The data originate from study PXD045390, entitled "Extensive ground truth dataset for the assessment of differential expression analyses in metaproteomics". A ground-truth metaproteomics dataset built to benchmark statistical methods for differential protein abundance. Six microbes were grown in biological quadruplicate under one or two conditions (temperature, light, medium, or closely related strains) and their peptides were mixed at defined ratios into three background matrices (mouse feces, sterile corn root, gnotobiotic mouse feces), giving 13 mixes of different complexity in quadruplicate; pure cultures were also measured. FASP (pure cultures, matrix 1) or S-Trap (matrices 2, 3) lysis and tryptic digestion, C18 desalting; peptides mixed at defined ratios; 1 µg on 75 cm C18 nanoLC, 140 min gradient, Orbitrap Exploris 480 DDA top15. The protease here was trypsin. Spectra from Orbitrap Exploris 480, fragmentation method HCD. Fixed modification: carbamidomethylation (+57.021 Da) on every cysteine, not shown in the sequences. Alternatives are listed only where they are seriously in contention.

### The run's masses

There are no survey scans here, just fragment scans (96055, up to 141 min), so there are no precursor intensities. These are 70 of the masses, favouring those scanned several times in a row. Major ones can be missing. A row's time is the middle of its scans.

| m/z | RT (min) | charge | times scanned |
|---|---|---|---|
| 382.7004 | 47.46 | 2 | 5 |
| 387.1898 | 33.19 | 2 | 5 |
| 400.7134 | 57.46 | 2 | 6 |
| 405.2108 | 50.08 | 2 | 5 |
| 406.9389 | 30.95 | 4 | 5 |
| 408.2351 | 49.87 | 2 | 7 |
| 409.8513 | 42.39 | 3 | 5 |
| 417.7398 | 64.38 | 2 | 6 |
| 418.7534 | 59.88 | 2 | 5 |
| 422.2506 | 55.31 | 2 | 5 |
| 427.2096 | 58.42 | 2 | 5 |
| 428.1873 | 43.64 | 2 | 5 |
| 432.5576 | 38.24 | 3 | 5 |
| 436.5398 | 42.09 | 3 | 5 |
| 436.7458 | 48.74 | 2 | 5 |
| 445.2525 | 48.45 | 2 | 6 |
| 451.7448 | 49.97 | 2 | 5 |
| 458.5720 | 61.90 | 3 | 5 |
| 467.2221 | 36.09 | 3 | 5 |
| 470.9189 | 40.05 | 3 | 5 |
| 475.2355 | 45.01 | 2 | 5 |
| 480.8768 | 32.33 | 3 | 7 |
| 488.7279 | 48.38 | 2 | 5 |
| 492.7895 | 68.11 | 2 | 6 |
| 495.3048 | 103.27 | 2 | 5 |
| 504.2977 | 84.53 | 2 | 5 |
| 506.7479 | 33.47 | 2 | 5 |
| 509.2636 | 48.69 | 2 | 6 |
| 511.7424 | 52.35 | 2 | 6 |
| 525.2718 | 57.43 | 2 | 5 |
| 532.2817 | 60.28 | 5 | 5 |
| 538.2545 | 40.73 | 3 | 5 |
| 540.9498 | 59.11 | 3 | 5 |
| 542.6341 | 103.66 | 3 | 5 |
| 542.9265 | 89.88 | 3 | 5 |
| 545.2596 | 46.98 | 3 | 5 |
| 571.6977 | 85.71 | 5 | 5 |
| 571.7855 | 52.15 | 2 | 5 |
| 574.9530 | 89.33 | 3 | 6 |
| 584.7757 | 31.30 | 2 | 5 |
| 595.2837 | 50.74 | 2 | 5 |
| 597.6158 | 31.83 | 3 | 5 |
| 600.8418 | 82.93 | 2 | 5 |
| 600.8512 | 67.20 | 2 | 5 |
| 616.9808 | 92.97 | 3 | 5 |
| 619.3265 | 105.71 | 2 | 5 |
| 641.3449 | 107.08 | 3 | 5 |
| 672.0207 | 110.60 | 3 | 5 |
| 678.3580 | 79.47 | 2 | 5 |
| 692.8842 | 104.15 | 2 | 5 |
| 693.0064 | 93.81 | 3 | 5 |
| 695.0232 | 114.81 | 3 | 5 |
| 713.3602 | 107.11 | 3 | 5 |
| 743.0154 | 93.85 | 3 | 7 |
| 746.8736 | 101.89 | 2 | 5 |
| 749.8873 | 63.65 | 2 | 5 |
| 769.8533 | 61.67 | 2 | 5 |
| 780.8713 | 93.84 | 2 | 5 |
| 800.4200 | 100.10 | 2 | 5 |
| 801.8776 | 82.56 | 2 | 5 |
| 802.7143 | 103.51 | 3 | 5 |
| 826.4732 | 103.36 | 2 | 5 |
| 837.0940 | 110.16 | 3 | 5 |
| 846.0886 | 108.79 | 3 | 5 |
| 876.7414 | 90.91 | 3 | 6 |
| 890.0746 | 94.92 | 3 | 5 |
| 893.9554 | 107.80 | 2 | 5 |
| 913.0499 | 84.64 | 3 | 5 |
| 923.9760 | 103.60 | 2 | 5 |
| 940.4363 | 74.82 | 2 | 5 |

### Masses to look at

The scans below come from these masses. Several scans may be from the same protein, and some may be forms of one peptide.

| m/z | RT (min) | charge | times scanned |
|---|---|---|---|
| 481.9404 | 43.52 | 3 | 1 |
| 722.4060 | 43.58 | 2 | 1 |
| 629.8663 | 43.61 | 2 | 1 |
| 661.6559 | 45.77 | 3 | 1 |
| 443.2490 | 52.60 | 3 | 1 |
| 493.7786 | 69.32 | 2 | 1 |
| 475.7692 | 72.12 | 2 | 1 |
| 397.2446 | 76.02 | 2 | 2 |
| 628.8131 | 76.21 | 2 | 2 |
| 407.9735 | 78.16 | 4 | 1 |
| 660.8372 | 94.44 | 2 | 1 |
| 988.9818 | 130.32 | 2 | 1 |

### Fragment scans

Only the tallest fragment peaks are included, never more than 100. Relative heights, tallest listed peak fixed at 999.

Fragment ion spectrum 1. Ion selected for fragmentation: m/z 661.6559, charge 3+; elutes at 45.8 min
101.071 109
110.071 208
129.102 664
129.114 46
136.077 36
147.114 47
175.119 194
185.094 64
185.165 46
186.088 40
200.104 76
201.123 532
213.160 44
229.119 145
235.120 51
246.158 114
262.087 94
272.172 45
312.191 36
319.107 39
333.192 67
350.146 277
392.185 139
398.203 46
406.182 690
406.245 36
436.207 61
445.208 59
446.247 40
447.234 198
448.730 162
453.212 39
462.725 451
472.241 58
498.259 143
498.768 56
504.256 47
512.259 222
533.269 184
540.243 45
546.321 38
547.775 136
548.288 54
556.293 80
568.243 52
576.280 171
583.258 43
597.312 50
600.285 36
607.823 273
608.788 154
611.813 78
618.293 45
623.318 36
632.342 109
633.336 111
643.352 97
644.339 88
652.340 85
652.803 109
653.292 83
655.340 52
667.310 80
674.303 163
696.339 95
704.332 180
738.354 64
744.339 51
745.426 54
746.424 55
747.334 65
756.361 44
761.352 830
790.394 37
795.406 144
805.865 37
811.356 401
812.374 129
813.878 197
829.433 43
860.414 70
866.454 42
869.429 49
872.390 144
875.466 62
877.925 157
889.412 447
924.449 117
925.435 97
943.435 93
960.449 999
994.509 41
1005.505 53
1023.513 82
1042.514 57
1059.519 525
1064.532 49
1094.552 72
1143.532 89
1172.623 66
Assignment: DLKDSDHLVAQGQENSAR
Estimated confidence: 99%
Lower-ranked matches: none close
Peaks accounted for: immonium Q 101.071, immonium H 110.071, immonium R 129.114, y1 175.119, int(LV-CO) 185.165, int(QG) 186.088, int(AQ) 200.104, a2 201.123, int(LV) 213.160, b2 229.119, y2 246.158, y3 333.192, b7^2 406.182, y8-H2O^2 436.207, y8^2 445.208, y4 447.234, int(SDHL) 453.212, b8^2 462.725, b4 472.241, b9^2 512.259, b10^2 547.775, y5 576.280, b11^2 611.813, y17^3 623.318, y12^2 655.340, b6 674.303, y6 704.332, y7-NH3 744.339, y14^2 756.361, y7 761.352, b7 811.356, y15^2 813.878, b16-H2O^2 860.414, y16-NH3^2 869.429, y8-NH3 872.390, y16^2 877.925, y8 889.412, b8 924.449, y9-NH3 943.435, y9 960.449, b9-H2O 1005.505, b9 1023.513, y10 1059.519, b10 1094.552, y11 1172.623

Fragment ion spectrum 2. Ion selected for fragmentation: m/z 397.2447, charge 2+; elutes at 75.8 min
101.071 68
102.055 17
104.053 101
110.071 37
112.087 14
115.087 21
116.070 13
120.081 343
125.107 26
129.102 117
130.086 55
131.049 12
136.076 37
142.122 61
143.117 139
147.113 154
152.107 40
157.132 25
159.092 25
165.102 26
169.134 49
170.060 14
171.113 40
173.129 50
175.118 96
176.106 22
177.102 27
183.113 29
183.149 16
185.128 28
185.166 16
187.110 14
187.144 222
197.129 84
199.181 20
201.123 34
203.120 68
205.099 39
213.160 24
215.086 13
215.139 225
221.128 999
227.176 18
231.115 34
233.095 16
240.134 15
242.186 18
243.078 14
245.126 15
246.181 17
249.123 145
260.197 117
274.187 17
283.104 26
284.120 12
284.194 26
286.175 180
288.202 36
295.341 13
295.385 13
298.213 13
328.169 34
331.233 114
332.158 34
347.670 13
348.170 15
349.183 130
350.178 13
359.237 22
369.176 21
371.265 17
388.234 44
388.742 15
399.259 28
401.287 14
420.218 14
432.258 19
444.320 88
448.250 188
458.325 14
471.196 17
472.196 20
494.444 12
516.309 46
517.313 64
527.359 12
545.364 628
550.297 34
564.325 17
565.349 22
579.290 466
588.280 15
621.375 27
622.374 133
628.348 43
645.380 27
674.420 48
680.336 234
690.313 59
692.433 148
Assignment: TFTLALK
Estimated confidence: 99%
Lower-ranked matches: none close
Peaks accounted for: immonium F 120.081, y1-H2O 129.102, y1-NH3 130.086, y1 147.113, int(LA-CO) 157.132, int(LA) 185.128, int(TL-CO) 187.144, int(TL-H2O) 197.129, int(TL) 215.139, a2 221.128, b2-H2O 231.115, y2-H2O 242.186, b2 249.123, y2 260.197, int(TLA) 286.175, int(LAL) 298.213, y3 331.233, b3-H2O 332.158, parent-H2O^2 388.234, int(TLAL) 399.259, y4 444.320, y5-H2O 527.359, y5 545.364, y6-H2O 674.420, y6 692.433

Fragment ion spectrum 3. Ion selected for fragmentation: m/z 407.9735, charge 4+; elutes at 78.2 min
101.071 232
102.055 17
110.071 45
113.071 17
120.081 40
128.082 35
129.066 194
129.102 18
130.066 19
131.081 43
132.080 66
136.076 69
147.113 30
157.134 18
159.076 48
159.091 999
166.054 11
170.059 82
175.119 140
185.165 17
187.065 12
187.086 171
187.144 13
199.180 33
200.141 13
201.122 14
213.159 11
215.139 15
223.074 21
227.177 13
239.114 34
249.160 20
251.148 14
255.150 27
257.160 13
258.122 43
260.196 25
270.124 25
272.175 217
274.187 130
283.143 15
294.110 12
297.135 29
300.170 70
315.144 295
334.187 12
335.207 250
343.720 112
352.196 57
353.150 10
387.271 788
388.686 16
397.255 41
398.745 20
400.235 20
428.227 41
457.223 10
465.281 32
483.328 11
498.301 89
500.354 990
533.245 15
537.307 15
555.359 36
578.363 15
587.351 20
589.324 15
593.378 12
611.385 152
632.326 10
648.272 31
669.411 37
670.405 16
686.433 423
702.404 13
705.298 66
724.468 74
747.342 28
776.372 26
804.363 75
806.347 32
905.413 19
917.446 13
Assignment: TGDDRFNVLLTHIK
Estimated confidence: 90%
Lower-ranked matches: none close
Peaks accounted for: immonium H 110.071, immonium F 120.081, y1-H2O 129.102, a2 131.081, y1 147.113, b2 159.076, y2 260.196, y3 397.255, y4 498.301, y5-H2O 593.378, y5 611.385, y6 724.468, b7 806.347, b8 905.413
Probably co-isolated: GAWIIVR [z=2] - b2 129.066, y1 175.119, y2 274.187, b3 315.144, y3 387.271, b4 428.227, y4 500.354, y5 686.433

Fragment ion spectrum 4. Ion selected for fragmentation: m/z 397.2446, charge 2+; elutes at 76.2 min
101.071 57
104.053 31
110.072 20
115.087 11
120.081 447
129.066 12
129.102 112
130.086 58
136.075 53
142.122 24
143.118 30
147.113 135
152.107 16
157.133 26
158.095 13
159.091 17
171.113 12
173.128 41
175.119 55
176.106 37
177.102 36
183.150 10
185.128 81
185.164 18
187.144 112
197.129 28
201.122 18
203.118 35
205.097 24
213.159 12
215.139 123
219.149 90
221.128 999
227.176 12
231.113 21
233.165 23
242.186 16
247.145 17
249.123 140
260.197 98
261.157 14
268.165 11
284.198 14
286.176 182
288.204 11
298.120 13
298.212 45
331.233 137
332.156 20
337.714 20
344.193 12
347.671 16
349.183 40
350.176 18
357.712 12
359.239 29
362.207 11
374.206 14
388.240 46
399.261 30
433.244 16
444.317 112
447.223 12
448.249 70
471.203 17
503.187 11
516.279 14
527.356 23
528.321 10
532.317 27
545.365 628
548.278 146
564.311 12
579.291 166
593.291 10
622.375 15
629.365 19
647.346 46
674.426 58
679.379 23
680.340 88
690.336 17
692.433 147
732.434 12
The same precursor as scan 2 and at about the same time. Shared peaks include scan 2's b2, y1, y2, y3, y4, y5 and y6.
Assignment: TFTLALK
Estimated confidence: 99%
Lower-ranked matches: none close
Peaks accounted for: immonium F 120.081, y1-H2O 129.102, y1-NH3 130.086, y1 147.113, int(LA-CO) 157.133, int(LA) 185.128, int(TL-CO) 187.144, int(TL-H2O) 197.129, int(TL) 215.139, a2 221.128, b2-H2O 231.113, y2-H2O 242.186, b2 249.123, y2 260.197, int(TLA-H2O) 268.165, int(TLA) 286.176, int(LAL) 298.212, y3 331.233, b3-H2O 332.156, y6-H2O^2 337.714, int(FTL) 362.207, parent-H2O^2 388.240, int(TLAL) 399.261, int(FTLA) 433.244, y4 444.317, b5-H2O 516.279, y5-H2O 527.356, y5 545.365, b6-H2O 629.365, y6-H2O 674.426, y6 692.433

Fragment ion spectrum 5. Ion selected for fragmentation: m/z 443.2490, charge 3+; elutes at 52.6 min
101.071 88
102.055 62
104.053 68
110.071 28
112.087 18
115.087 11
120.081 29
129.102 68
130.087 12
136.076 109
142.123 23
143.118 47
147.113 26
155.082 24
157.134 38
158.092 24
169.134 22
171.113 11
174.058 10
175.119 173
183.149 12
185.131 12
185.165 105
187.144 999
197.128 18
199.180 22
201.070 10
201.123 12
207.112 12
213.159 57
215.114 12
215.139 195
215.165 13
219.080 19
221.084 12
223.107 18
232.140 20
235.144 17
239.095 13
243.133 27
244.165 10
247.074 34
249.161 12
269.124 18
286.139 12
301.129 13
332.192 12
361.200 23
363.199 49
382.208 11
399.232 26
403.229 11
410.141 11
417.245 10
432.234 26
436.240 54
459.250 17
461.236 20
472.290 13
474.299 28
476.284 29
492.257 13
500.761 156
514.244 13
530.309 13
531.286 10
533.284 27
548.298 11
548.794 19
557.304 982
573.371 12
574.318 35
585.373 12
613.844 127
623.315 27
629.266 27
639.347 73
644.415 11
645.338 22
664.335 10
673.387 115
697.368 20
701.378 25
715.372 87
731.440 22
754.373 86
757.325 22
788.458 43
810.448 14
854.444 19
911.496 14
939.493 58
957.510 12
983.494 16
Assignment: TLLERPSNLER
Estimated confidence: 99%
Lower-ranked matches: none close
Peaks accounted for: immonium E 102.055, immonium R-NH3 112.087, y1-NH3 158.092, y1 175.119, a2 187.144, b2-H2O 197.128, b2 215.139, int(LE) 243.133, b7^2 399.232, y3 417.245, y7^2 436.240, y8^2 500.761, y4 531.286, y9-H2O^2 548.298, y9-NH3^2 548.794, y9^2 557.304, y10^2 613.844, y6-H2O 697.368, y6 715.372, y7-NH3 854.444, b8 911.496, y8-NH3 983.494
Probably co-isolated: MDYISTR [z=2] - b2 247.074, y3 363.199, b3 410.141, y4 476.284, y5 639.347, y6 754.373

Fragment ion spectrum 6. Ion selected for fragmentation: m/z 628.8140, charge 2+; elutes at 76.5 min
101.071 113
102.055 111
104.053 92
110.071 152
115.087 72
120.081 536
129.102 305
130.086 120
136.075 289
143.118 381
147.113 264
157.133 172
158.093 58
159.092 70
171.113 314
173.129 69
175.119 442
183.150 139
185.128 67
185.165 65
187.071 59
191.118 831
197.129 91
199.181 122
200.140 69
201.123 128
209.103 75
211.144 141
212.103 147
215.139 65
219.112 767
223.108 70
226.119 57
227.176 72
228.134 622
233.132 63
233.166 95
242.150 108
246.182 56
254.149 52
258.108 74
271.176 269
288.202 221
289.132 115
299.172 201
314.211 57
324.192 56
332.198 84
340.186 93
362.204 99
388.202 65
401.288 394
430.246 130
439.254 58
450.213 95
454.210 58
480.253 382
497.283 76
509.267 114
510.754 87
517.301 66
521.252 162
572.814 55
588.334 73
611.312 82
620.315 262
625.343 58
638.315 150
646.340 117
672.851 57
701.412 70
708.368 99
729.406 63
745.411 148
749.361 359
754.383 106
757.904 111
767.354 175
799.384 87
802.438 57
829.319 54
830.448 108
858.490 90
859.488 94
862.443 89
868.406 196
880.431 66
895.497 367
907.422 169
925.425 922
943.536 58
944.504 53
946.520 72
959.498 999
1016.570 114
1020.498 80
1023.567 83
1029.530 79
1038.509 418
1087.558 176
Assignment: AFLGTEEFNTK
Estimated confidence: 99%
Lower-ranked matches: none close
Peaks accounted for: immonium E 102.055, immonium F 120.081, y1-H2O 129.102, y1-NH3 130.086, y1 147.113, a2 191.118, b2 219.112, b3 332.198, y3 362.204, y8-H2O^2 454.210, y4 509.267, y9-H2O^2 510.754, y5 638.315, y6 767.354, y7 868.406, y8-H2O 907.422, y8 925.425, y9-H2O 1020.498, y9 1038.509
Probably co-isolated: AVGAPIEVAGM(+15.99)AR [z=2] - b2 171.113, y1 175.119, b3 228.134, b4 299.172, y4 450.213, y5 521.252, y6 620.315, y7 749.361, y8 862.443, y9 959.498, y11 1087.558

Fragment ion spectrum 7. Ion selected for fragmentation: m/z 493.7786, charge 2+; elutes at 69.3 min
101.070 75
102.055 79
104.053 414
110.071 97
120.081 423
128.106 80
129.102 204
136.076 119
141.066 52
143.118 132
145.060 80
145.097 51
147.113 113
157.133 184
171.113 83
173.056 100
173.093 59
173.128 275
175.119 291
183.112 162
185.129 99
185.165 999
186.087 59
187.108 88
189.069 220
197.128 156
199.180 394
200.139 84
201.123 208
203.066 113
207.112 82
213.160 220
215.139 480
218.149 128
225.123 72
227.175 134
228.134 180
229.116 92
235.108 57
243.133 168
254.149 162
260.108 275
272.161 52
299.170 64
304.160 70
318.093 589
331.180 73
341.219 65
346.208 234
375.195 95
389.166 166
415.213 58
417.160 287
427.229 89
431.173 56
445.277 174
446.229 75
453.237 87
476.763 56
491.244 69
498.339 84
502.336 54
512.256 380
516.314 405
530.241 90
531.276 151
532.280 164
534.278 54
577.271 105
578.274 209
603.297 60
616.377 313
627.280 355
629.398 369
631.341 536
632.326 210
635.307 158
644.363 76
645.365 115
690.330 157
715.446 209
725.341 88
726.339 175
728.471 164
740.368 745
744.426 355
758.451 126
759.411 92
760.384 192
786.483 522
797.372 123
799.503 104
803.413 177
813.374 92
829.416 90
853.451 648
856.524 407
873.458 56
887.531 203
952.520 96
Assignment: ELLDAVGAAK
Estimated confidence: 99%
Lower-ranked matches: none close
Peaks accounted for: a1 102.055, y1-H2O 129.102, y1 147.113, y2-H2O 200.139, y2-NH3 201.123, a2 215.139, y2 218.149, b2-H2O 225.123, b2 243.133, y3-NH3 272.161, y4 346.208, y5 445.277, b4-H2O 453.237, y6 516.314, y7 631.341, y8 744.426
Probably co-isolated: VISDDVILDHAER [z=3] - y1 175.119, b2 213.160, y2 304.160, y4 512.256, y5 627.280, y6 740.368, y7 853.451, y8 952.520

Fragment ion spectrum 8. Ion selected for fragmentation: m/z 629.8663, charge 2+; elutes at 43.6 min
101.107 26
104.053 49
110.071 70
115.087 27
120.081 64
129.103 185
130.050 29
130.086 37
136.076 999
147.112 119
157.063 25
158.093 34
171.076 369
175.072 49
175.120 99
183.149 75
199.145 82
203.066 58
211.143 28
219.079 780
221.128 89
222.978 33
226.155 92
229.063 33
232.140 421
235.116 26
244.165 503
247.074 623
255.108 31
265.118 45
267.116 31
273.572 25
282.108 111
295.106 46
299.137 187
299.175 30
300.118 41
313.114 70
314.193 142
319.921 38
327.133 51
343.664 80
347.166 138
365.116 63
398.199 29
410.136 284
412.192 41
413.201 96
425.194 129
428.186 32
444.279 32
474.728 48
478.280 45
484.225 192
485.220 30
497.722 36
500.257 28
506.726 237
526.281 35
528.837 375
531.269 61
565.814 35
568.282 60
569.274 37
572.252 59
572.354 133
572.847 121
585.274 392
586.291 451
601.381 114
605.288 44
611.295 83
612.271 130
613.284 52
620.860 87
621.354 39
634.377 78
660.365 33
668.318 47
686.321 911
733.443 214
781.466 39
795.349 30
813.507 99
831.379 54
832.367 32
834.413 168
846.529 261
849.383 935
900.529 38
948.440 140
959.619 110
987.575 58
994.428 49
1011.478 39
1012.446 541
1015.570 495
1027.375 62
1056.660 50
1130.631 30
Assignment: DSPILVRPHPK
Estimated confidence: 99%
Lower-ranked matches: none close
Peaks accounted for: immonium K 101.107, immonium H 110.071, y1-H2O 129.103, y1-NH3 130.086, y1 147.112, a2 175.072, b2 203.066, y2-H2O 226.155, y2 244.165, b3-H2O 282.108, b3 300.118, b4 413.201, y4 478.280, b5 526.281, y9^2 528.837, y10^2 572.354, parent-H2O^2 620.860, parent-NH3^2 621.354, y5 634.377, y6 733.443, y7 846.529, y8 959.619, a9 987.575, b9 1015.570, y9 1056.660

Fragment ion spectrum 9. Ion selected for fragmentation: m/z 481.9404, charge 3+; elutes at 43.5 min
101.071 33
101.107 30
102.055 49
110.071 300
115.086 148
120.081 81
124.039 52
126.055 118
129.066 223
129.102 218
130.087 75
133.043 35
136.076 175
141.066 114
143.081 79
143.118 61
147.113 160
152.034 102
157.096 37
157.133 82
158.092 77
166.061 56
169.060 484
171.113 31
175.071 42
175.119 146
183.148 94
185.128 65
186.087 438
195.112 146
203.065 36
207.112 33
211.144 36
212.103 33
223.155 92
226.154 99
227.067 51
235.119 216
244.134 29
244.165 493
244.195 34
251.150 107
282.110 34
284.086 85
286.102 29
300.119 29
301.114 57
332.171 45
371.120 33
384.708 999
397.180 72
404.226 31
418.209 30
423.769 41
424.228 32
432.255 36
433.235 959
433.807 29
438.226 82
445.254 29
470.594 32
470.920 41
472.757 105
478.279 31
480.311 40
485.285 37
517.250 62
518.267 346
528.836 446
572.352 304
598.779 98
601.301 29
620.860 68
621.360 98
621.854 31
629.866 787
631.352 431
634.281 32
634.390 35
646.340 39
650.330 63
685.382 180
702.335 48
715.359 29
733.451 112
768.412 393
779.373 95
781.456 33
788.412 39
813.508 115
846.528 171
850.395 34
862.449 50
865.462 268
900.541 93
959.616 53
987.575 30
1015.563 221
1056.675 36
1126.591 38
Compared with scan 8, the neutral mass is about 185.08 Da heavier. The peaks in common include that scan's y2, y4, y6, y7, y8, y9, y9^2 and y10^2.
Assignment: GQDSPILVRPHPK
Estimated confidence: 99%
Lower-ranked matches: none close
Peaks accounted for: immonium Q 101.071, immonium K 101.107, immonium H 110.071, y1-H2O 129.102, y1-NH3 130.087, y1 147.113, a2 158.092, b2-NH3 169.060, b2 186.087, y2-H2O 226.154, y2 244.165, int(DSP-H2O) 282.110, b3-NH3 284.086, int(DSP) 300.119, b3 301.114, int(PHP) 332.171, b4-NH3 371.120, y7^2 423.769, y4 478.279, y8^2 480.311, y9^2 528.836, y10^2 572.352, y11-H2O^2 620.860, y11-NH3^2 621.360, y11^2 629.866, y12-NH3^2 685.382, y6 733.451, y7 846.528, y8 959.616, y9 1056.675

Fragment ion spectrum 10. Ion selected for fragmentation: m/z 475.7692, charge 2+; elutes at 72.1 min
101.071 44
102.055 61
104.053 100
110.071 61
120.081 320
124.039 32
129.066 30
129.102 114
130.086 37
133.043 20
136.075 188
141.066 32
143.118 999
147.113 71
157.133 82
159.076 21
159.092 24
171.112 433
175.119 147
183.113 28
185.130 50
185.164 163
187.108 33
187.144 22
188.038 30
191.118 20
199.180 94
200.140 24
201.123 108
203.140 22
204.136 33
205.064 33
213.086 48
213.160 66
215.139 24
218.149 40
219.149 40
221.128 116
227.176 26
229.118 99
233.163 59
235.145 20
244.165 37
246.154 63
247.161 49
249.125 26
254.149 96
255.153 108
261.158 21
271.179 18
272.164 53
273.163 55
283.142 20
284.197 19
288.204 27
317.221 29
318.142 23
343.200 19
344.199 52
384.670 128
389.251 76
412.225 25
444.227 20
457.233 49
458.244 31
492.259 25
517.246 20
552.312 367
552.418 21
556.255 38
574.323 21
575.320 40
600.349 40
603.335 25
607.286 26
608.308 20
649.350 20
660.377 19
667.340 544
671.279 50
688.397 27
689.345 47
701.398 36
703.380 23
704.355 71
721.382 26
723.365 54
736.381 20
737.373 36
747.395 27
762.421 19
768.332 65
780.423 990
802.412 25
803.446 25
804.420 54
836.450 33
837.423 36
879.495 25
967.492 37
Assignment: AVLDYTIR
Estimated confidence: 98%
Lower-ranked matches: none close
Peaks accounted for: immonium Y 136.075, a2 143.118, b2 171.112, y1 175.119, int(VL-CO) 185.164, int(TI-CO) 187.144, int(LD-CO) 201.123, int(VL) 213.160, int(TI) 215.139, int(LD) 229.118, y2-NH3 271.179, b3 284.197, y2 288.204, y3 389.251, y4 552.312, y5 667.340, y6-H2O 762.421, y6 780.423, y7 879.495

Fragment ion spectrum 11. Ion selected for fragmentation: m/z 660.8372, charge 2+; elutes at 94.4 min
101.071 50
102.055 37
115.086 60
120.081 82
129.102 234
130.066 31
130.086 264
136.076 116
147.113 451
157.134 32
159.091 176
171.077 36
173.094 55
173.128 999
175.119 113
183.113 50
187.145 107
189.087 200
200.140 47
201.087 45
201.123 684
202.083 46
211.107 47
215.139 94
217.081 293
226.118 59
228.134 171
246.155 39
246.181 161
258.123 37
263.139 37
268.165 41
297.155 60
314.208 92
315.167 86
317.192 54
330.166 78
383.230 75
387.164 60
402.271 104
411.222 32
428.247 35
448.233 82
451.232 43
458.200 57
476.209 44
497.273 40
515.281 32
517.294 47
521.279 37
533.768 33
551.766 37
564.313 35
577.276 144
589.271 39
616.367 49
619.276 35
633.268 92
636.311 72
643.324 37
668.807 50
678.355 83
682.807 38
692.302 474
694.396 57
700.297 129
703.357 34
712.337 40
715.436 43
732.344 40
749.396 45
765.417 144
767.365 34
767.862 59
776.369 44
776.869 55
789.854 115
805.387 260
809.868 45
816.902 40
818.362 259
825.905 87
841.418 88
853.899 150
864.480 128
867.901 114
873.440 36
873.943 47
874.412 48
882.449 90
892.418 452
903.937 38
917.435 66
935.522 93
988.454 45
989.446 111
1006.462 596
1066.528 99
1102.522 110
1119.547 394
Assignment: SILNSIDEMAAR picked at isotope +1
Estimated confidence: 99%
Lower-ranked matches: none close
Peaks accounted for: immonium E 102.055, a2 173.128, y1 175.119, b2-H2O 183.113, int(LN-CO) 200.140, b2 201.123, int(NS) 202.083, int(LN) 228.134, y2 246.155, int(LNS-H2O) 297.155, b3 314.208, int(LNS) 315.167, y3 317.192, b4-NH3 411.222, b4 428.247, y4 448.233, b5-H2O 497.273, b5 515.281, y10-NH3^2 551.766, y5 577.276, y6 692.302, y7 805.387, y8-H2O 874.412, y8 892.418, y9-H2O 988.454, y9 1006.462, y10-NH3 1102.522, y10 1119.547

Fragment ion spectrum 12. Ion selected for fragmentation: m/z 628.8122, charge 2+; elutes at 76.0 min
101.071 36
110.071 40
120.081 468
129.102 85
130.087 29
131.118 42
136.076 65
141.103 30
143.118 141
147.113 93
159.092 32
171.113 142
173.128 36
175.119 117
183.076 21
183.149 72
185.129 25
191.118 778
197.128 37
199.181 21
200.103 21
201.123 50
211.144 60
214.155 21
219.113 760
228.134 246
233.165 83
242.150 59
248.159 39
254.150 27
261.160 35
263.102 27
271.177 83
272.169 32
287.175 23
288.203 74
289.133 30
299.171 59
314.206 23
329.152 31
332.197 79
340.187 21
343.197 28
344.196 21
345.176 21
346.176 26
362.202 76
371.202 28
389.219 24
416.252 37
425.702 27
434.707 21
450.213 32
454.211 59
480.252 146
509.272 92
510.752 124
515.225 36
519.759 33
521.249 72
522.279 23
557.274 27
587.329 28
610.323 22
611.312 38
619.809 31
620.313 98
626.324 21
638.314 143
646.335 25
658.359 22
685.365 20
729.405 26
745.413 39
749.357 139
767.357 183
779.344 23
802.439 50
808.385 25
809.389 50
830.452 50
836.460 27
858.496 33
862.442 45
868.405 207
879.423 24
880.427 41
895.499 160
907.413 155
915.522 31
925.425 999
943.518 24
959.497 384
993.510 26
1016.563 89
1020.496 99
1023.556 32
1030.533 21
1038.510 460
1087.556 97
The same precursor as scan 6 and at about the same time. Shared peaks include scan 6's y1, y3, y4, y5, y6, y7, y8 and y9.
Assignment: AFLGTEEFNTK
Estimated confidence: 99%
Lower-ranked matches: none close
Peaks accounted for: immonium F 120.081, y1-H2O 129.102, y1-NH3 130.087, y1 147.113, a2 191.118, b2 219.113, int(FL-CO) 233.165, y2 248.159, int(FL) 261.160, b3 332.197, y3-H2O 344.196, y3-NH3 345.176, y3 362.202, b4 389.219, y7-H2O^2 425.702, y7^2 434.707, y8-H2O^2 454.211, y4 509.272, y9-H2O^2 510.752, y9^2 519.759, parent-H2O^2 619.809, y5 638.314, y6 767.357, y7 868.405, y8-H2O 907.413, y8 925.425, y9-H2O 1020.496, y9 1038.510
Probably co-isolated: AVGAPIEVAGM(+15.99)AR [z=2] - b2 171.113, y1 175.119, b3 228.134, b4 299.171, y4 450.213, y5 521.249, y7 749.357, y8 862.442, y9 959.497, y10 1030.533, y11 1087.556

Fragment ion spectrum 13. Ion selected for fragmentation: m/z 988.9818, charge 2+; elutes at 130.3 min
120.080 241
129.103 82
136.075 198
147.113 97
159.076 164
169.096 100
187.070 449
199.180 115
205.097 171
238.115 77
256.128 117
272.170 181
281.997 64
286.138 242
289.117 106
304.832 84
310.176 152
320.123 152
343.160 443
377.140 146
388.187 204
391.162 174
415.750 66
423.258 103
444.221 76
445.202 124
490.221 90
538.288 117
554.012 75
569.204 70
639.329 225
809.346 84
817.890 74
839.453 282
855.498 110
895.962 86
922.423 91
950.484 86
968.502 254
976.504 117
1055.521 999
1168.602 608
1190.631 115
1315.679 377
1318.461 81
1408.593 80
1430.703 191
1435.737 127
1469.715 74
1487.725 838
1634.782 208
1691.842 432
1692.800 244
Assignment: DAVGFGDFLSESLTDLYK
Estimated confidence: 99%
Lower-ranked matches: none close
Peaks accounted for: immonium F 120.080, y1-H2O 129.103, immonium Y 136.075, y1 147.113, a2 159.076, b2 187.070, int(GF) 205.097, b3 286.138, y2 310.176, int(FGD) 320.123, b4 343.160, y3 423.258, b5 490.221, y4 538.288, y5 639.329, b8 809.346, y14^2 817.890, y7 839.453, y16^2 895.962, b9 922.423, y8-H2O 950.484, y8 968.502, y9 1055.521, y10 1168.602, y11 1315.679, y12 1430.703, y13-H2O 1469.715, y13 1487.725, y14 1634.782, y15 1691.842

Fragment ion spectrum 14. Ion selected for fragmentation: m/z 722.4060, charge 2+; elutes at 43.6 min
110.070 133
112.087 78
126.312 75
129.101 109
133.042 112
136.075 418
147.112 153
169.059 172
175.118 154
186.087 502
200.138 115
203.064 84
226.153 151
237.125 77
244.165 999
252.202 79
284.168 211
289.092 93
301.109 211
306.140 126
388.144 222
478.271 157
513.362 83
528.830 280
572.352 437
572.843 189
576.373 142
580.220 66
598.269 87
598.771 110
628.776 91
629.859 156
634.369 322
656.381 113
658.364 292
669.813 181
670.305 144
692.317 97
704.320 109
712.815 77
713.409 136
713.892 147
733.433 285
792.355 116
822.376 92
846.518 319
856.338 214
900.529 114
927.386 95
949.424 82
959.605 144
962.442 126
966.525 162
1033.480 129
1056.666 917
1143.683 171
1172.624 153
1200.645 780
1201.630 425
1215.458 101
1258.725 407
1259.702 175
Same neutral mass as scan 9, in a different charge state and at about the same time. Shared peaks include that scan's y2, y4, y7, y8, y9, y9^2, y10^2 and y11^2.
Assignment: GQDSPILVRPHPK
Estimated confidence: 99%
Lower-ranked matches: none close
Peaks accounted for: immonium H 110.070, immonium R-NH3 112.087, y1-H2O 129.101, y1 147.112, b2-NH3 169.059, b2 186.087, int(DS) 203.064, y2-H2O 226.153, y2 244.165, b3 301.109, b4 388.144, y4 478.271, y9^2 528.830, y10^2 572.352, b6 598.269, y11^2 629.859, y5 634.369, parent-H2O^2 713.409, parent-NH3^2 713.892, y6 733.433, y7 846.518, y8 959.605, b9 966.525, y9 1056.666, y10 1143.683, b11 1200.645, y11 1258.725

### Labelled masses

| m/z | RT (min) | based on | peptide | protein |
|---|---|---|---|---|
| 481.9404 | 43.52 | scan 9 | GQDSPILVRPHPK | repBp9 |
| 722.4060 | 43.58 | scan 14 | GQDSPILVRPHPK | repBp9 |
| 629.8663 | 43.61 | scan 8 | DSPILVRPHPK | repBp9 |
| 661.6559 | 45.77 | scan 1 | DLKDSDHLVAQGQENSAR | repBp9 |
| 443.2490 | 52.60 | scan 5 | TLLERPSNLER | repBp9 |
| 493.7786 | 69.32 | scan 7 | ELLDAVGAAK | repBp9 |
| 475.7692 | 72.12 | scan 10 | AVLDYTIR | repBp9 |
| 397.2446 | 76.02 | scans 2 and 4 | TFTLALK | repBp9 |
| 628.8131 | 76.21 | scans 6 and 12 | AFLGTEEFNTK | repBp9 |
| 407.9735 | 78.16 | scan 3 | TGDDRFNVLLTHIK | repBp9 |
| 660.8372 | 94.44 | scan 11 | SILNSIDEMAAR picked at isotope +1 | repBp9 |
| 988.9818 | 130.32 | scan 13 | DAVGFGDFLSESLTDLYK | repBp9 |

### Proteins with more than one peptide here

- Scans 1, 2, 3, 4, 5, 6, 7, 8, 9, 10, 11, 12, 13 and 14: 11 peptides of Replication protein (repBp9, Q1M8W3, Rhizobium johnstonii). These scans cover residues 21-28, 33-44, 89-101, 131-148, 198-207, 219-229, 232-256, 289-295 and 298-315 of its 326 residues.